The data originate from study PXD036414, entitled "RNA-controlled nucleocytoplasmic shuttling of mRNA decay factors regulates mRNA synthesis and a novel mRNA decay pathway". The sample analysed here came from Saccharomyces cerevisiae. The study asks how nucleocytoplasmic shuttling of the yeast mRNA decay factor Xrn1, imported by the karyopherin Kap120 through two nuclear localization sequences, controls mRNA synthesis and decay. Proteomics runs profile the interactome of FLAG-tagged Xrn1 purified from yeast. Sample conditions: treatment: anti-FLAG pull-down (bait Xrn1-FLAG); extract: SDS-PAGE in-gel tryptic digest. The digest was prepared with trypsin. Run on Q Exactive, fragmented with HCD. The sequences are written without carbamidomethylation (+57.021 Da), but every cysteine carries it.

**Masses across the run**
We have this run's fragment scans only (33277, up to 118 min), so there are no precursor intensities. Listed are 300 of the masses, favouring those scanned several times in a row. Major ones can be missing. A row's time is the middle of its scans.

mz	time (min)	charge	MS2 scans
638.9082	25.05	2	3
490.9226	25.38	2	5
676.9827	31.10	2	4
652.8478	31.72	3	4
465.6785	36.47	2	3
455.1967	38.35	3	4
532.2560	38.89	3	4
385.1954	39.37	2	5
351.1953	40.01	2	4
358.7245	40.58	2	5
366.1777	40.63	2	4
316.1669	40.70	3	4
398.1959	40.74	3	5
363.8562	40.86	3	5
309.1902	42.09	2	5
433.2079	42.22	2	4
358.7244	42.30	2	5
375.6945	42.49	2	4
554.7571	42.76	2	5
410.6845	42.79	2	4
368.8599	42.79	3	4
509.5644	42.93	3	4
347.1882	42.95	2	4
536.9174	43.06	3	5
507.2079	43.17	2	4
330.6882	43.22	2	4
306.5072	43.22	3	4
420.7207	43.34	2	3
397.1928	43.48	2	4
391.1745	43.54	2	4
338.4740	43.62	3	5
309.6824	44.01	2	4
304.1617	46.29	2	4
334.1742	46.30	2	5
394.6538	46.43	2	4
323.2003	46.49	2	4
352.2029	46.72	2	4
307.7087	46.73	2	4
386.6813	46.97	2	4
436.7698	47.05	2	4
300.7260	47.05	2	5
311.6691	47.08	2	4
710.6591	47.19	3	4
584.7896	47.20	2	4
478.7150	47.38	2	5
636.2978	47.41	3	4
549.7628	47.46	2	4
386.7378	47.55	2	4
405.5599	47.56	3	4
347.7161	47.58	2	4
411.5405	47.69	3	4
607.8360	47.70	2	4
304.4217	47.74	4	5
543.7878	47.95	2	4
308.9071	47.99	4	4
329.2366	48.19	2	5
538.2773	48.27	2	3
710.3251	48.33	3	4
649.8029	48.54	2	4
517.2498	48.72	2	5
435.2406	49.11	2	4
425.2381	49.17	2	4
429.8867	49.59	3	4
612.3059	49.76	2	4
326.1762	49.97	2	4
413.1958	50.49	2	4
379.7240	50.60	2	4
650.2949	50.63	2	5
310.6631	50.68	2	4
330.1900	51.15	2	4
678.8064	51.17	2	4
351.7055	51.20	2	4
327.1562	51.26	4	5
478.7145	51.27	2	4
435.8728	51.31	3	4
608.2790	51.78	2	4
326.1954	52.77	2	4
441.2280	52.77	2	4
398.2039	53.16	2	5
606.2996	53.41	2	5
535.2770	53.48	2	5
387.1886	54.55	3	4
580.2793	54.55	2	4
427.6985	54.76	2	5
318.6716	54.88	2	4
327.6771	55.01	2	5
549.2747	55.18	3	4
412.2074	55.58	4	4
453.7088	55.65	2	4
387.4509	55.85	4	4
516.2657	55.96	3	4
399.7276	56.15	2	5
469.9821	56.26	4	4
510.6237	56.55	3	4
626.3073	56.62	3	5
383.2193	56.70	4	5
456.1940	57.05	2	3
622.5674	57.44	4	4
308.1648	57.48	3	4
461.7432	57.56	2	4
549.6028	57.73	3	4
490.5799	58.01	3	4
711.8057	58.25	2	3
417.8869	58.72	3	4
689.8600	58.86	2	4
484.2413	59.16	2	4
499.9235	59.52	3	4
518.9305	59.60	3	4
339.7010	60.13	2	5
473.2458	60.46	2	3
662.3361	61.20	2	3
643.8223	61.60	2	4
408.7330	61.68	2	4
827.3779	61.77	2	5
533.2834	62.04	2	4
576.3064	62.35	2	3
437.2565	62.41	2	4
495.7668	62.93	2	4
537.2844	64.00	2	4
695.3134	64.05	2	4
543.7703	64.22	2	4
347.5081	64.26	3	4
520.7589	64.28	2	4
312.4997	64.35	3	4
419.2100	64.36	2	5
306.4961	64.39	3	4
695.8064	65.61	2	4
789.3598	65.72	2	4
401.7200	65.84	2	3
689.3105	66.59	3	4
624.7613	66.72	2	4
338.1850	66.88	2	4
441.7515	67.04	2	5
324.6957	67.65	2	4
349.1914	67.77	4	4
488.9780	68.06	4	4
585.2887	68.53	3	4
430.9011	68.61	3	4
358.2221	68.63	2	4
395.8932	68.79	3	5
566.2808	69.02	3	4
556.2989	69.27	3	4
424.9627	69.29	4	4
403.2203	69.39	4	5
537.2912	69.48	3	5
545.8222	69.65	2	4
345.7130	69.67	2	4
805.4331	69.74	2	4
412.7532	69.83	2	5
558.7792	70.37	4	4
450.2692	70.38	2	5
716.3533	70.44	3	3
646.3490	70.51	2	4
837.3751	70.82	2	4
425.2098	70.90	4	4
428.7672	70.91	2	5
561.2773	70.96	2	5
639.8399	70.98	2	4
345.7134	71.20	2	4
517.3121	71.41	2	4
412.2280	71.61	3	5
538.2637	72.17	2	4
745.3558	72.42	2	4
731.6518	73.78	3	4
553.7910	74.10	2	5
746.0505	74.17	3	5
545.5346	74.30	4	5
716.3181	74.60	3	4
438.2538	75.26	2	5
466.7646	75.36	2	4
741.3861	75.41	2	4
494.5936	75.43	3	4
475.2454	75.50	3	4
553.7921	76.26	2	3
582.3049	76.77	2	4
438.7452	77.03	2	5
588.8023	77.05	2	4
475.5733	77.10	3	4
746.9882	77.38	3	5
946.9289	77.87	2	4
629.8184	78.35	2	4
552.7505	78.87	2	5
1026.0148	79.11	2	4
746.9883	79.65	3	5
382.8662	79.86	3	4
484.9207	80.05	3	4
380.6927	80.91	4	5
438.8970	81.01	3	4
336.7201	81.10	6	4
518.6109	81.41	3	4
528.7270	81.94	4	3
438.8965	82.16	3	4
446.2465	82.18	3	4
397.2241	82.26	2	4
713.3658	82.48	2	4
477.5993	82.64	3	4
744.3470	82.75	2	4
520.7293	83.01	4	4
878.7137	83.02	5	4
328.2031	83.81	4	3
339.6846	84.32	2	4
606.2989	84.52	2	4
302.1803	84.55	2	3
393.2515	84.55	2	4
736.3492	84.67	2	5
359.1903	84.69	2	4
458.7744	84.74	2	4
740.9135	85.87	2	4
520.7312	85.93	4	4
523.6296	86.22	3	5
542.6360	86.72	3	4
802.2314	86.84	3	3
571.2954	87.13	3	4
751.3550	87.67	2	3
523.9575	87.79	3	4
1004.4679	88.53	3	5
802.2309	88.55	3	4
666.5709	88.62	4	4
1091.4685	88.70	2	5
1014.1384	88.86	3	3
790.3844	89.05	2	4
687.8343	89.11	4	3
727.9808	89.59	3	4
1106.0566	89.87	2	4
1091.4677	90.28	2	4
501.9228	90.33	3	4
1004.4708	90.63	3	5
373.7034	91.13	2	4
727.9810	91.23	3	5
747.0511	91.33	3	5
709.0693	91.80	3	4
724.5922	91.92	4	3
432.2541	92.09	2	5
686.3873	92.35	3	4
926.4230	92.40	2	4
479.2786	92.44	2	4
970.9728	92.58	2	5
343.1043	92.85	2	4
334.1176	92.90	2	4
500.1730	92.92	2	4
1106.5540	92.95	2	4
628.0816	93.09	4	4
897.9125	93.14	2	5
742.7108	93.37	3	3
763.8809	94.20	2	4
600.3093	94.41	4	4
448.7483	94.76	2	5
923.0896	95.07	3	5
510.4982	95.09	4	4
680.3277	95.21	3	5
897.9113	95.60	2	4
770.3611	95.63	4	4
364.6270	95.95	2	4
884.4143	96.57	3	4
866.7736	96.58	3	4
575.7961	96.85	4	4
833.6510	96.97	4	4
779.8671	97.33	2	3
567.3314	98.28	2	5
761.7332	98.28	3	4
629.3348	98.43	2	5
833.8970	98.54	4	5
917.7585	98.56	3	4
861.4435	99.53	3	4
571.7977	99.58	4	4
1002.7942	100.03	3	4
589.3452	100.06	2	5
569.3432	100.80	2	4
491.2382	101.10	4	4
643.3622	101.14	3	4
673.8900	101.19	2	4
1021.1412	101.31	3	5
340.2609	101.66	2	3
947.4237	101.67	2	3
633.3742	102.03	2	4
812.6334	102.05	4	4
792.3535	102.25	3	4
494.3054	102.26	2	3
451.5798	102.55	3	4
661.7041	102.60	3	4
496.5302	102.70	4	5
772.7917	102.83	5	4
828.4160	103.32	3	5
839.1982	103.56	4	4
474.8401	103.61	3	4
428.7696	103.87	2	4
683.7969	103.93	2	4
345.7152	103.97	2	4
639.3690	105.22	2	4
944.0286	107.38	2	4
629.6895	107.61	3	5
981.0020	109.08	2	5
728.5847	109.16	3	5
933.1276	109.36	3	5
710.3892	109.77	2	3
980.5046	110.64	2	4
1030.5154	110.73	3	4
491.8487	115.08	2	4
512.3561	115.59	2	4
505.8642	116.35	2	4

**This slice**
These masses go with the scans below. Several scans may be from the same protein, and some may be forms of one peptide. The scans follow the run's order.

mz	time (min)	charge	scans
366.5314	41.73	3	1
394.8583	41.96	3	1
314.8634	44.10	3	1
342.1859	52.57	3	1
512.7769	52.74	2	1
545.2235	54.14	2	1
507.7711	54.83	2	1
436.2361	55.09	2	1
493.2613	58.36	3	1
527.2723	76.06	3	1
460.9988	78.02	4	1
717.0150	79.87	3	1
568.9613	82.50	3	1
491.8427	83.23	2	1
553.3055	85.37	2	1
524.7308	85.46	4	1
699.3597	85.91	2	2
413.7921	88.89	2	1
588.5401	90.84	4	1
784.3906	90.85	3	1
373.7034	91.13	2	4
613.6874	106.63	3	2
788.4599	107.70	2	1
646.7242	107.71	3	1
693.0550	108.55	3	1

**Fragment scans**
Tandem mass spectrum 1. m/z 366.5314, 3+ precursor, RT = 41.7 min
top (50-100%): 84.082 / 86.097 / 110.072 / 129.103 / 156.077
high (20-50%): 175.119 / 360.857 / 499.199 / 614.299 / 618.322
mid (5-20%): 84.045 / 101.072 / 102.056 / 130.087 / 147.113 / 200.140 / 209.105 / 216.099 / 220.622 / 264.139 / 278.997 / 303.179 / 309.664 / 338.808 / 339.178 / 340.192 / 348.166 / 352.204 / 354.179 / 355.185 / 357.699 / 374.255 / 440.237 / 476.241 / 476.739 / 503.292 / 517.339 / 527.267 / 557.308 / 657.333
Matched peaks: y1 +R at 175.119, y2 +Q at 303.179, y3 +H at 440.237, y3^2+ at 220.622, y4 +S at 527.267, y4^2+ at 264.139, y5 +S at 614.299, y6-H2O^2+ at 355.185, y8-H2O^2+ at 476.241, y8-NH3^2+ at 476.739, b3-NH3 at 354.179, precursor-NH3^3+ at 360.857, immonium Q-NH3 at 84.045, immonium K-NH3 at 84.082, immonium L/I at 86.097, immonium Q at 101.072, immonium H at 110.072
What it could be:
* KQNLSSHQR (99%)

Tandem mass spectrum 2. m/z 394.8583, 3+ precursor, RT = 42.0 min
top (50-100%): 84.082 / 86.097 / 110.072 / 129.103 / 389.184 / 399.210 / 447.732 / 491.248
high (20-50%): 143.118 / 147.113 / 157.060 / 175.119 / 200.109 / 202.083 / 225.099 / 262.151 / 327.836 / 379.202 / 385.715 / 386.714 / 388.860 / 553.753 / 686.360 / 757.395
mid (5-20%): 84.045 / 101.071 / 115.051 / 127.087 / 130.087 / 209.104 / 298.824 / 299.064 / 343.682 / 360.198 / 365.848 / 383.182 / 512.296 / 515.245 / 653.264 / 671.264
Matched peaks: y1 +R at 175.119, y2 +S at 262.151, y3 +H at 399.210, y3^2+ at 200.109, y4 +L at 512.296, y6 +SS at 686.360, y6^2+ at 343.682, y7 +A at 757.395, y7^2+ at 379.202, y8^2+ +H at 447.732, y8^3+ at 298.824, y9^2+ +S at 491.248, y9^3+ at 327.836, y10^3+ +N at 365.848, b2 +SN at 202.083, b7-H2O at 653.264, precursor-H2O^3+ at 388.860, precursor-NH3^3+ at 389.184, internal HA at 209.104, internal SH at 225.099, immonium L/I at 86.097, immonium H at 110.072
What it could be:
* SNSHASSLHSR (99%)

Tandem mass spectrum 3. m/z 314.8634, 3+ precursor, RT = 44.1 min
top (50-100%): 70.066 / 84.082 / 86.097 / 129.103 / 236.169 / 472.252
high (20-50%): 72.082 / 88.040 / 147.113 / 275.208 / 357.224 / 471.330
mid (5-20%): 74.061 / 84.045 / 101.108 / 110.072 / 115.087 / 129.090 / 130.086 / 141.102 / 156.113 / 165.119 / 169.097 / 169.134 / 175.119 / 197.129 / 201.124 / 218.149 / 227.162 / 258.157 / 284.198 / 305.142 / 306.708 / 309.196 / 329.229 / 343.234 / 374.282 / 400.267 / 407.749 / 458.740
Matched peaks: y1 +K at 147.113, y1^2+ at 74.061, y2 +K at 275.208, y4 +PV at 471.330, y4^2+ at 236.169, b2 +RT at 258.157, b3 +V at 357.224, b4 +D at 472.252, y1-H2O at 129.103, y1-NH3 at 130.086, a3 at 329.229, internal PV-CO at 169.134, internal PV at 197.129, internal TV at 201.124, immonium P at 70.066, immonium V at 72.082, immonium K-NH3 at 84.082, immonium D at 88.040, immonium K at 101.108
What it could be:
* RTVDPVKK (99%)

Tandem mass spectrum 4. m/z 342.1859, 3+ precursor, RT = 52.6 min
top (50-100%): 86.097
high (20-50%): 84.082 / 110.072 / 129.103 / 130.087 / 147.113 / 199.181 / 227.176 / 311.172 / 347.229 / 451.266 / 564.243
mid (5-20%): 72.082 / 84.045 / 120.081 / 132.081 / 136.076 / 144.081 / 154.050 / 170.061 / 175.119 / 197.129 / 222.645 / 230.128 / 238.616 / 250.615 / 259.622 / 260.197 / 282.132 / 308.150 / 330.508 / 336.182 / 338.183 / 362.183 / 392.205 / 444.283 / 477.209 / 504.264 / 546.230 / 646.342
Matched peaks: y1 +K at 147.113, y2 +L at 260.197, y3 +S at 347.229, y4 +P at 444.283, y4^2+ at 222.645, y6 +DS at 646.342, y7^2+ +H at 392.205, y1-H2O at 129.103, y1-NH3 at 130.087, b3-NH3 at 362.183, b4-NH3 at 477.209, b4-H2O^2+ at 238.616, b5-NH3 at 564.243, b5-H2O^2+ at 282.132, precursor-H2O^3+ at 336.182, immonium Q-NH3 at 84.045, immonium K-NH3 at 84.082, immonium L/I at 86.097, immonium H at 110.072
What it could be:
* QLHDSPSLK (99%)

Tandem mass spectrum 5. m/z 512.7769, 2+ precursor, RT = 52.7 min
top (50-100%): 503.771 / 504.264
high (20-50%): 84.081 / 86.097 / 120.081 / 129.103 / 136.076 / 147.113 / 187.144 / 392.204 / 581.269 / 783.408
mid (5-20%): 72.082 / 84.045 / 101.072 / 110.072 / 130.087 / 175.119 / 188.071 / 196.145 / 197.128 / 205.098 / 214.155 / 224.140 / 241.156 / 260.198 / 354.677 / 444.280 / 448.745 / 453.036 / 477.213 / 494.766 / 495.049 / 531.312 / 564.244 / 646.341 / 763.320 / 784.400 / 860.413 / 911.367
Same neutral mass as scan 4, at another charge and at about the same time. Recurring here: scan 4's y1, y2, y4, y6 and y7^2+.
Matched peaks: y1 +K at 147.113, y2 +L at 260.198, y4 +PS at 444.280, y5 +S at 531.312, y6 +D at 646.341, y7^2+ +H at 392.204, y8^2+ +L at 448.745, b5 at 581.269, y1-H2O at 129.103, y1-NH3 at 130.087, b2-H2O at 224.140, b4-NH3 at 477.213, b5-NH3 at 564.244, a1 at 101.072, a2 at 214.155, precursor-H2O^2+ at 503.771, precursor-NH3^2+ at 504.264, immonium Q-NH3 at 84.045, immonium K-NH3 at 84.081, immonium L/I at 86.097, immonium H at 110.072
What it could be:
* QLHDSPSLK (99%)

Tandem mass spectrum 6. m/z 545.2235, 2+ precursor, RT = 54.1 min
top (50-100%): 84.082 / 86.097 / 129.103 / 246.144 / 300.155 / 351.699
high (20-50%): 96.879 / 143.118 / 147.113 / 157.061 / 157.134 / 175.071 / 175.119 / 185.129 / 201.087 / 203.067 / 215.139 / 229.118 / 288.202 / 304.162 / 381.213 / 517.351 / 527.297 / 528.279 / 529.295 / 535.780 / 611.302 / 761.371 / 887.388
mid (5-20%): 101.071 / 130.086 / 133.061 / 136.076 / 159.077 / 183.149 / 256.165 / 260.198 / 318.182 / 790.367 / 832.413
Matched peaks: y1 +K at 147.113, y3 +SF at 381.213, y5 +TE at 611.302, y7 +EM(ox) at 887.388, b2 +SD at 203.067, y1-H2O at 129.103, y1-NH3 at 130.086, a2 at 175.071, immonium K-NH3 at 84.082
What it could be:
* SDEM(ox)TESFK (99%)

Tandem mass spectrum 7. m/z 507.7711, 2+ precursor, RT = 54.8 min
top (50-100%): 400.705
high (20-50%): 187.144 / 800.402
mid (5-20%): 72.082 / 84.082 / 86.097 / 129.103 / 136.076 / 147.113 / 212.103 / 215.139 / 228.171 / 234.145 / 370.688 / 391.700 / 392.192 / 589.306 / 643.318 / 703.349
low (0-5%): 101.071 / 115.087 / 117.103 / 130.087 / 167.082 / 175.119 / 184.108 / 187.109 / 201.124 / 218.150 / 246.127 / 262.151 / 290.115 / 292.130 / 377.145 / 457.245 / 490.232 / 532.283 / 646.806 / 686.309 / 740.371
Matched peaks: y1 +R at 175.119, y2 +S at 262.151, y5 +GNV at 532.283, y6 +G at 589.306, y7 +N at 703.349, y8 +P at 800.402, y8^2+ at 400.705, y9^2+ +L at 457.245, b2 +TL at 215.139, y8-H2O^2+ at 391.700, y8-NH3^2+ at 392.192, a2 at 187.144, internal PN-CO at 184.108, internal VS at 187.109, internal PN at 212.103, immonium V at 72.082, immonium L/I at 86.097
What it could be:
* TLPNGGNVSR (99%)

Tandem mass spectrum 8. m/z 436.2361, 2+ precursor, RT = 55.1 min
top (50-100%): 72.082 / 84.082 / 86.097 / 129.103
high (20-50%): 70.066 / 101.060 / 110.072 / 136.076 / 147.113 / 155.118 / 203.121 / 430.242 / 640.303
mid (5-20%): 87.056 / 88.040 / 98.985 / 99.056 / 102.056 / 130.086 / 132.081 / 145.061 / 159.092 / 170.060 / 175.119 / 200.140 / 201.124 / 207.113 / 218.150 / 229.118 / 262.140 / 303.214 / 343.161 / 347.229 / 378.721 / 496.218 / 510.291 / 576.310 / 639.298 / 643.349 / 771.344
Matched peaks: y1 +R at 175.119, y4 +PSA at 430.242, y6 +NV at 643.349, b2 +LD at 229.118, b3 +N at 343.161, y4-NH3^2+ at 207.113, a2 at 201.124, immonium P at 70.066, immonium V at 72.082, immonium L/I at 86.097, immonium N at 87.056, immonium D at 88.040
What it could be:
* LDNVPSAR (60%)
* DIPRAGDK (15%)
Another sequence also explains some of the peaks.

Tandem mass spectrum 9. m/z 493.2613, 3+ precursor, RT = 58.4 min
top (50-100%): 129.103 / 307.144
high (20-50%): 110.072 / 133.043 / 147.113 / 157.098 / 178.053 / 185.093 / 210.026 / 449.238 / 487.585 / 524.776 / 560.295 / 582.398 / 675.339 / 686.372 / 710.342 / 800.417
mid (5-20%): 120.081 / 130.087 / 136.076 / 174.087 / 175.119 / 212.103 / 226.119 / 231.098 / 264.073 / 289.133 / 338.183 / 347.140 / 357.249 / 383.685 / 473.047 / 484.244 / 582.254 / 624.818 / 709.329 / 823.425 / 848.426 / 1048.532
Matched peaks: y1 +R at 175.119, y2 +Y at 338.183, y4 +DE at 582.254, y5 +K at 710.342, y6 +L at 823.425, y8 +PQ at 1048.532, y8^2+ at 524.776, y9^2+ +A at 560.295, y10^2+ +E at 624.818, y11^2+ +T at 675.339, precursor-NH3^3+ at 487.585, immonium Y at 136.076
What it could be:
* KTEAPQLKDEYR (98%)

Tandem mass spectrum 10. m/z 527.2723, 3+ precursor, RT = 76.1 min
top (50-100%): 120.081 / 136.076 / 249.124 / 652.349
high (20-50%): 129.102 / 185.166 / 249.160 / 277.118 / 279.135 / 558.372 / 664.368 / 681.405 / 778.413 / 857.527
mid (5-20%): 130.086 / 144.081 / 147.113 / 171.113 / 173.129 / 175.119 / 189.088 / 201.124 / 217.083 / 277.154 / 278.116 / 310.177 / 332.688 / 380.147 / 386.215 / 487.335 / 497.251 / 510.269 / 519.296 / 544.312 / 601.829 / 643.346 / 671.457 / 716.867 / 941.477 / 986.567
Matched peaks: y1 +K at 147.113, y4 +AIR at 487.335, y5 +A at 558.372, y6 +I at 671.457, y8 +GE at 857.527, y9 +E at 986.567, y10^2+ +T at 544.312, y11^2+ +D at 601.829, y12^2+ +T at 652.349, y13^2+ +E at 716.867, b2 +FE at 277.118, y1-H2O at 129.102, y1-NH3 at 130.086, y12-H2O^2+ at 643.346, a2 at 249.124, internal TD-CO at 189.088, internal TD at 217.083, immonium F at 120.081
What it could be:
* FETDTEGEIAAIRK (99%)

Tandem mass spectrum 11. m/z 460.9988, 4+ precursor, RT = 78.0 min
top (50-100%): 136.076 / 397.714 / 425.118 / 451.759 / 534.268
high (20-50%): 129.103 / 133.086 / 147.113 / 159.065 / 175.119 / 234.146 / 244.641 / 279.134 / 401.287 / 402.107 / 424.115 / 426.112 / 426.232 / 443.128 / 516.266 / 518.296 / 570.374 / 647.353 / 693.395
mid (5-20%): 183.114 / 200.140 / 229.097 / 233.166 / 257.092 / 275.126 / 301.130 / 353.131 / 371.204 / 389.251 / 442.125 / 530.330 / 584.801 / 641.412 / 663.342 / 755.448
Matched peaks: y1 +K at 147.113, y5 at 570.374, y6 +A at 641.412, y7 +N at 755.448, b2 +HH at 275.126, b4 +QL at 516.266, b5 +F at 663.342, y1-H2O at 129.103, immonium Y at 136.076
What it could be:
* HHQLFYM(ox)LNAGIRPK (99%)

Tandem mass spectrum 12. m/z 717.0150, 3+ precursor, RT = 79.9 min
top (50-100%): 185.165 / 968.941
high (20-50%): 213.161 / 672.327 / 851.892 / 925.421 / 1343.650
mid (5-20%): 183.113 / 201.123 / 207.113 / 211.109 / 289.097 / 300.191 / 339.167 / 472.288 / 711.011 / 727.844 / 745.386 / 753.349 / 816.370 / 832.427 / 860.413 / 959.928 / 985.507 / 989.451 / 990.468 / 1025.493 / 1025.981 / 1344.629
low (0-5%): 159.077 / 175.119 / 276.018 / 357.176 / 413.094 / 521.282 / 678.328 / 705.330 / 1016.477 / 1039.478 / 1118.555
Matched peaks: y1 +R at 175.119, y4 +SPL at 472.288, y7 +GSE at 745.386, y8 +N(deam) at 860.413, y9 +E at 989.451, y12 +PEK at 1343.650, y12^2+ at 672.327, y14^2+ +CQ at 816.370, y15^2+ +A at 851.892, y16^2+ +F at 925.421, y17^2+ +S at 968.941, y18^2+ +L at 1025.493, b2 +VL at 213.161, b3 +S at 300.191, b6 +FAC at 678.328, y13-NH3^2+ at 727.844, y17-H2O^2+ at 959.928, y18-H2O^2+ at 1016.477, a2 at 185.165, precursor-H2O^3+ at 711.011, internal LS-H2O at 183.113, internal LS at 201.123, internal CQ at 289.097
What it could be:
* VLSFACQPEKEN(deam)GSESPLR (99%)

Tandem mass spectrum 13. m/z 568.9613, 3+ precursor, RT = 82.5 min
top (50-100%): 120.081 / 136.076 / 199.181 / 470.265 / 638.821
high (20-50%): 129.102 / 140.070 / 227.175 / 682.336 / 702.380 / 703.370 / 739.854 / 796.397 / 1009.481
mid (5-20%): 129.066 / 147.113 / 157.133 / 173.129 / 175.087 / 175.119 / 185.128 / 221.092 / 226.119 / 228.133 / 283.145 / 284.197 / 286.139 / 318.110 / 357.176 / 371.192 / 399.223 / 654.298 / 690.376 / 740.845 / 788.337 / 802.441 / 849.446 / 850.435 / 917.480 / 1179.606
Matched peaks: y1 +K at 147.113, y6 at 702.380, y7 +F at 849.446, y8 +C at 1009.481, y11^2+ +PGI at 638.821, y12^2+ +S at 682.336, y13^2+ +D at 739.854, y14^2+ +L at 796.397, b2 +IL at 227.175, y1-H2O at 129.102, a2 at 199.181, immonium F at 120.081
What it could be:
* ILDSPGICFPSENKK (99%)

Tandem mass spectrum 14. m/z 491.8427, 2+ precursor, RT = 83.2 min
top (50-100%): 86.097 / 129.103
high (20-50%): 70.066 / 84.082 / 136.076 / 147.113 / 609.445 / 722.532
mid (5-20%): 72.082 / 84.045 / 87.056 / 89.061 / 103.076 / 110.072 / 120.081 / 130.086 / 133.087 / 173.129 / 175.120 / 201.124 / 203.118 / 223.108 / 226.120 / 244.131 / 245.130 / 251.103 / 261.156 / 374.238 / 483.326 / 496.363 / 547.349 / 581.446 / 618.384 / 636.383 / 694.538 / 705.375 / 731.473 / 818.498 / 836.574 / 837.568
Matched peaks: y1 +K at 147.113, y2 +N at 261.156, y3 +L at 374.238, b4 at 496.363, b5 +I at 609.445, b6 +L at 722.532, b7 +N at 836.574, y1-H2O at 129.103, y1-NH3 at 130.086, y2-NH3 at 244.131, a5 at 581.446, a6 at 694.538, precursor-NH3^2+ at 483.326, immonium K-NH3 at 84.082, immonium L/I at 86.097, immonium N at 87.056
What it could be:
* RLILILNK (90%)
* RLLLLLNK (10%)
Mass alone cannot separate the I and L versions.

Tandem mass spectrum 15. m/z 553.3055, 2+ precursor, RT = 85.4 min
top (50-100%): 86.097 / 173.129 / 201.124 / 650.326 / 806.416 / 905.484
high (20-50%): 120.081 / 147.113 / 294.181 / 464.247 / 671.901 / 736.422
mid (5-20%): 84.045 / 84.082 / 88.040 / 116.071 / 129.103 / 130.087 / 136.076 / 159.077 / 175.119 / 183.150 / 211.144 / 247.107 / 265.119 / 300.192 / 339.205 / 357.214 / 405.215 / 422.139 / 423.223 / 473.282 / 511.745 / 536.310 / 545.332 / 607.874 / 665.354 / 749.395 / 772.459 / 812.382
Matched peaks: y1 +R at 175.119, y4 +STT at 464.247, y5 +W at 650.326, y6 +V at 749.395, y7 +G at 806.416, y8 +V at 905.484, b2 +SI at 201.124, b3 +V at 300.192, b4 +G at 357.214, b4-H2O at 339.205, a2 at 173.129, immonium L/I at 86.097
What it could be:
* SIVGVWSTTR (99%)

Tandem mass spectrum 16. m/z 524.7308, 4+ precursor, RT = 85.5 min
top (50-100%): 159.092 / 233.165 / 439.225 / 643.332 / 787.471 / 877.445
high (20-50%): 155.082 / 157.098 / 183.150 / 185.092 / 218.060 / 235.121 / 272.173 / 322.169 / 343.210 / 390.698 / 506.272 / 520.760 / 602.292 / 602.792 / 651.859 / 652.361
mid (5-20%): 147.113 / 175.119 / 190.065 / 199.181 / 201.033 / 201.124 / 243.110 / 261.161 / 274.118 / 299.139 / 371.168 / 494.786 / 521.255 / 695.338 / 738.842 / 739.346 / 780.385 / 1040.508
Matched peaks: nothing assigned
What it could be: none found

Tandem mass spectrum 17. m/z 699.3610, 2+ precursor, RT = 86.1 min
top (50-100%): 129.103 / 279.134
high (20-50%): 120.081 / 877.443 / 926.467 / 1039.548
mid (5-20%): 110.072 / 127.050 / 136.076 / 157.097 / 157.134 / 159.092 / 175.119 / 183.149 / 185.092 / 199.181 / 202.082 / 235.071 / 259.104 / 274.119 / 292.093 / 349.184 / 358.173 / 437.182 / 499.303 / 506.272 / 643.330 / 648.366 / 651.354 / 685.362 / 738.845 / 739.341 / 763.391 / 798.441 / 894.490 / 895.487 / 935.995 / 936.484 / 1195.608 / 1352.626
Matched peaks: y1 +R at 175.119, y3 +SS at 349.184, y6 +SLV at 648.366, y7 +D at 763.391, y8 +Y at 926.467, y9 +L at 1039.548, b2 +NS at 202.082, b3 +G at 259.104, b4 +V at 358.173, immonium Y at 136.076
What it could be:
* NSGVLYDSLVSSR as its M+1 isotope (99%)

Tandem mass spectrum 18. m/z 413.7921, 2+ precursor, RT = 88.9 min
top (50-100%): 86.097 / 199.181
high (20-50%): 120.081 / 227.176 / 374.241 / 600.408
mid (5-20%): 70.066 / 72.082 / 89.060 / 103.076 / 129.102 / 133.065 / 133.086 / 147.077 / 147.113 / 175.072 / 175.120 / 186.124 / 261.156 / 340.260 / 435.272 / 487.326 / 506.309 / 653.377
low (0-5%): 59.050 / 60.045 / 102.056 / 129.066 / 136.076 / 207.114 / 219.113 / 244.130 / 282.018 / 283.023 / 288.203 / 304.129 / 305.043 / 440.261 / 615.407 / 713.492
Against scan 14, the neutral mass is about 156.10 Da lighter. The peaks in common include scan 14's y1, y2 and y3. Moved by the same mass: scan 14's b4 to 340.260 (b3 here).
Matched peaks: y1 +K at 147.113, y2 +N at 261.156, y3 +L at 374.241, y4 +I at 487.326, y5 +L at 600.408, y6 +I at 713.492, b2 +LI at 227.176, b3 +L at 340.260, y1-H2O at 129.102, y2-NH3 at 244.130, a2 at 199.181, immonium L/I at 86.097
What it could be:
* LILILNK (90%)
* LLLLLNK (10%)
Mass alone cannot separate the I and L versions.

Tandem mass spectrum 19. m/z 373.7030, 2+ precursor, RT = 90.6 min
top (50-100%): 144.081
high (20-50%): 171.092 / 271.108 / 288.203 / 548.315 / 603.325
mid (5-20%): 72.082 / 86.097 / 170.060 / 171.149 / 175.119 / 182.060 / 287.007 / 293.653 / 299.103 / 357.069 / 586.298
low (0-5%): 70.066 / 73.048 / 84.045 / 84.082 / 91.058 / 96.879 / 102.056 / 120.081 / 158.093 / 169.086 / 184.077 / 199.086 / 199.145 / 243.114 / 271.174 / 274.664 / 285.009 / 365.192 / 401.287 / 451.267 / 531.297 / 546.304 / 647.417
Matched peaks: nothing assigned
What it could be: no confident match

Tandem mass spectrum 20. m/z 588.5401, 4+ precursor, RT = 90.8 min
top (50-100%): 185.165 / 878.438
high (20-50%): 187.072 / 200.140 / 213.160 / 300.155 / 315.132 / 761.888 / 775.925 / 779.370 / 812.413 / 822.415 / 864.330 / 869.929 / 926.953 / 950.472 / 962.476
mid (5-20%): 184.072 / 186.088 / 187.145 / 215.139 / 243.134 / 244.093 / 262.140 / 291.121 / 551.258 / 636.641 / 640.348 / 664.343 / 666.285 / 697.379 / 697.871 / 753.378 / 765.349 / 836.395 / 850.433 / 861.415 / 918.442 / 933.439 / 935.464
Matched peaks: y2 +DK at 262.140, y11^2+ at 640.348, y12^2+ +N at 697.379, y13^2+ +E at 761.888, y14^2+ +T at 812.413, y15^2+ +D at 869.929, y16^2+ +N at 926.953, y17^2+ +A at 962.476, b2 +AD at 187.072, b3 +Q at 315.132, b14^2+ at 765.349, y13-NH3^2+ at 753.378, y15-NH3^2+ at 861.415, y16-NH3^2+ at 918.442
What it could be:
* ADQLANDTENSLKEFEGKVDK (99%)

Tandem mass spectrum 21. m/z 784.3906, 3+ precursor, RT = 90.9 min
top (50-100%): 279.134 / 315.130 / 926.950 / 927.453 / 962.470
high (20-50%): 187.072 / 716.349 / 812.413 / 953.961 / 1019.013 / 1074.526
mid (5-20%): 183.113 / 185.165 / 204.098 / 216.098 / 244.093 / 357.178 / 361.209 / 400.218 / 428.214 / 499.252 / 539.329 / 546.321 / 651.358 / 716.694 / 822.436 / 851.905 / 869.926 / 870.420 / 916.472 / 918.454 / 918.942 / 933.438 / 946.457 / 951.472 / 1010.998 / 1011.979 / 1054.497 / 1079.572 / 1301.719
The same neutral mass as scan 20, at another charge and at about the same time. Shared peaks include that scan's b2, b3, y14^2+, y15^2+, y16^2+ and y17^2+.
Matched peaks: y3 +VDK at 361.209, y5 +GK at 546.321, y7 +FE at 822.436, y8 +E at 951.472, y9 +K at 1079.572, y14^2+ at 812.413, y15^2+ +D at 869.926, y16^2+ +N at 926.950, y17^2+ +A at 962.470, y18^2+ +L at 1019.013, b2 +AD at 187.072, b3 +Q at 315.130, b4 +L at 428.214, b5 +A at 499.252, y17-NH3^2+ at 953.961, y19-NH3^2+ at 1074.526, a4 at 400.218, internal DQ-CO at 216.098, internal DQ at 244.093, internal DQL at 357.178, y15^2+ 13C at 870.420, y16^2+ 13C at 927.453
What it could be:
* ADQLANDTENSLKEFEGKVDK (90%)

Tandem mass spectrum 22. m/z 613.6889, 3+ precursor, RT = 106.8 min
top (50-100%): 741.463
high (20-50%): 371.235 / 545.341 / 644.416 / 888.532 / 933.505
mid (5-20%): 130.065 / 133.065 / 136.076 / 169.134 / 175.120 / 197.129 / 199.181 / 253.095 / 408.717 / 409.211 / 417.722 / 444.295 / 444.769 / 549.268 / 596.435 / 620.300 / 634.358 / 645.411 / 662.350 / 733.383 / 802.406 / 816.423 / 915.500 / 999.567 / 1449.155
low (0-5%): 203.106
Matched peaks: nothing assigned
What it could be: not identified

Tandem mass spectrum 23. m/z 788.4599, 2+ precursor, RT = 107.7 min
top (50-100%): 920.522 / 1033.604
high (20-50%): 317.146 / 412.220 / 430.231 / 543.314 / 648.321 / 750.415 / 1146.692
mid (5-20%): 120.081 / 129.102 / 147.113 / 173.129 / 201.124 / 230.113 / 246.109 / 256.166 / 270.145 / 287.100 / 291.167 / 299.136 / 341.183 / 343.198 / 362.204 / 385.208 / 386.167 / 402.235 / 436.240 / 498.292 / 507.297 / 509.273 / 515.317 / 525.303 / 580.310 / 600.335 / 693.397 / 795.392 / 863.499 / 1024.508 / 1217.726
Matched peaks: y1 +K at 147.113, y3 +GS at 291.167, y4 +A at 362.204, y5 +F at 509.273, y6 +A at 580.310, y7 +I at 693.397, y8 +G at 750.415, y9 +L at 863.499, y10 +G at 920.522, y11 +L at 1033.604, y12 +I at 1146.692, y13 +A at 1217.726, b2 +IS at 201.124, b5 +SAA at 430.231, b6 +I at 543.314, y1-H2O at 129.102, b3-H2O at 270.145, b4-H2O at 341.183, b5-H2O at 412.220, b6-H2O at 525.303, a2 at 173.129, a5 at 402.235, a6 at 515.317, internal SAA at 230.113, internal SSA at 246.109, internal AAI at 256.166, internal SSAA at 317.146, internal SAAI at 343.198, immonium F at 120.081
What it could be:
* ISSAAILGLGIAFAGSK (99%)

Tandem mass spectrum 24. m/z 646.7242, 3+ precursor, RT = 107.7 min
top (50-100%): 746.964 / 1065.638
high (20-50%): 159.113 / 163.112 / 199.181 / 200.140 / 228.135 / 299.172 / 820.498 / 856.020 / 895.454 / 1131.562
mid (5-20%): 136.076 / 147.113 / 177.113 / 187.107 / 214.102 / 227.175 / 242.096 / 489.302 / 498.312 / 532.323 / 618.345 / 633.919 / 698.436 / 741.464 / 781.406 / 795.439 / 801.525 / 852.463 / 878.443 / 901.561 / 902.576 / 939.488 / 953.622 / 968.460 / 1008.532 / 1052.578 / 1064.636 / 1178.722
Matched peaks: y8 at 953.622, y11^2+ +LVT at 633.919, y12^2+ +E at 698.436, y13^2+ +P at 746.964, y14^2+ +F at 820.498, y15^2+ +A at 856.020, b2 +NI at 228.135, b3 +A at 299.172, a2 at 200.140, internal II-CO at 199.181, internal II at 227.175
What it could be:
* NIAFPELVTPVIISLRR (90%)
Further peaks fit a co-eluting peptide: SVESTISDLLNYETLQK (3+), giving y1 at 147.113, b2 at 187.107, y4 at 489.302, y5 at 618.345, y6 at 781.406, y7 at 895.454, y8 at 1008.532

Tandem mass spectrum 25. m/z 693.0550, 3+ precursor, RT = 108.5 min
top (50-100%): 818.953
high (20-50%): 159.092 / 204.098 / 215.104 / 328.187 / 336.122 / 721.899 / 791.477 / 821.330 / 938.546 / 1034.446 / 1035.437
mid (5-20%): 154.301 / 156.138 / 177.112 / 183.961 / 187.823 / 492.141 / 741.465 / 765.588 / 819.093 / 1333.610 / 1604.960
Matched peaks: y11^2+ at 721.899, y13^2+ +PP at 818.953, b2 +VD at 215.104, b3 +L at 328.187, immonium W at 159.092
What it could be:
* VDLIPPHVLEQWLNYLK (85%)

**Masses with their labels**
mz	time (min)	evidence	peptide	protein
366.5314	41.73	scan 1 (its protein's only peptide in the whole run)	KQNLSSHQR	SWP82 (rests on one peptide)
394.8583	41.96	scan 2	SNSHASSLHSR	PPZ1
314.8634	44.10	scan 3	RTVDPVKK	SSC1 (or a close relative)
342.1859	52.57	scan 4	QLHDSPSLK	NOC2
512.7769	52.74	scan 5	QLHDSPSLK	NOC2
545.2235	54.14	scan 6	SDEM(ox)TESFK	NUG1
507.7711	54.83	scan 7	TLPNGGNVSR	NOC2
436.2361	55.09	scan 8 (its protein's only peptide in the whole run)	LDNVPSAR (uncertain)	TFC1, if the peptide is right (rests on one peptide)
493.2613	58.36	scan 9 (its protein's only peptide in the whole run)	KTEAPQLKDEYR	YCK2 (rests on one peptide)
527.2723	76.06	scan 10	FETDTEGEIAAIRK	ADE3
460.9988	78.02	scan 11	HHQLFYM(ox)LNAGIRPK	RPN1
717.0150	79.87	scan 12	VLSFACQPEKEN(deam)GSESPLR	NOC2
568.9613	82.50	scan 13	ILDSPGICFPSENKK	NUG1
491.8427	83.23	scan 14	RLILILNK	NUG1 (or a close relative)
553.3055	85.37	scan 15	SIVGVWSTTR	NOC2
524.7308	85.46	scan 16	unknown	-
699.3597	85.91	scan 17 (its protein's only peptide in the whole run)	NSGVLYDSLVSSR as its M+1 isotope	SWC3 (rests on one peptide)
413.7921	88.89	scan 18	LILILNK	NUG1 (or a close relative)
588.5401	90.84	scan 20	ADQLANDTENSLKEFEGKVDK	SSC1
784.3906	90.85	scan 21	ADQLANDTENSLKEFEGKVDK	SSC1
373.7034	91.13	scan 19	unknown	-
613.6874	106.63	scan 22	unknown	-
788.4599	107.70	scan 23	ISSAAILGLGIAFAGSK	RPN1
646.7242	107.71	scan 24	NIAFPELVTPVIISLRR	NOC2
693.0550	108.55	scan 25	VDLIPPHVLEQWLNYLK	NUG1

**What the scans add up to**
- Scans 3, 20 and 21: 2 peptides of Import motor subunit, mitochondrial (SSC1, P0CS90). These scans cover residues 338-345 and 562-582 of its 654 residues. 1 of the peptides could also come from a close relative.
- Scans 4, 5, 7, 12, 15 and 24: 5 peptides of Nucleolar complex protein 2 (NOC2, P39744). These scans cover residues 189-197, 260-269, 321-330, 451-469 and 581-597 of its 710 residues.
- Scans 6, 13, 14, 18 and 25: 5 peptides of Nuclear GTP-binding protein NUG1 (NUG1, P40010). These scans cover residues 207-231, 334-348 and 386-394 of its 520 residues. 2 of the peptides could also come from a close relative.
- Scans 11 and 23: 2 peptides of 26S proteasome regulatory subunit RPN1 (RPN1, P38764). These scans cover residues 485-501 and 897-911 of its 993 residues.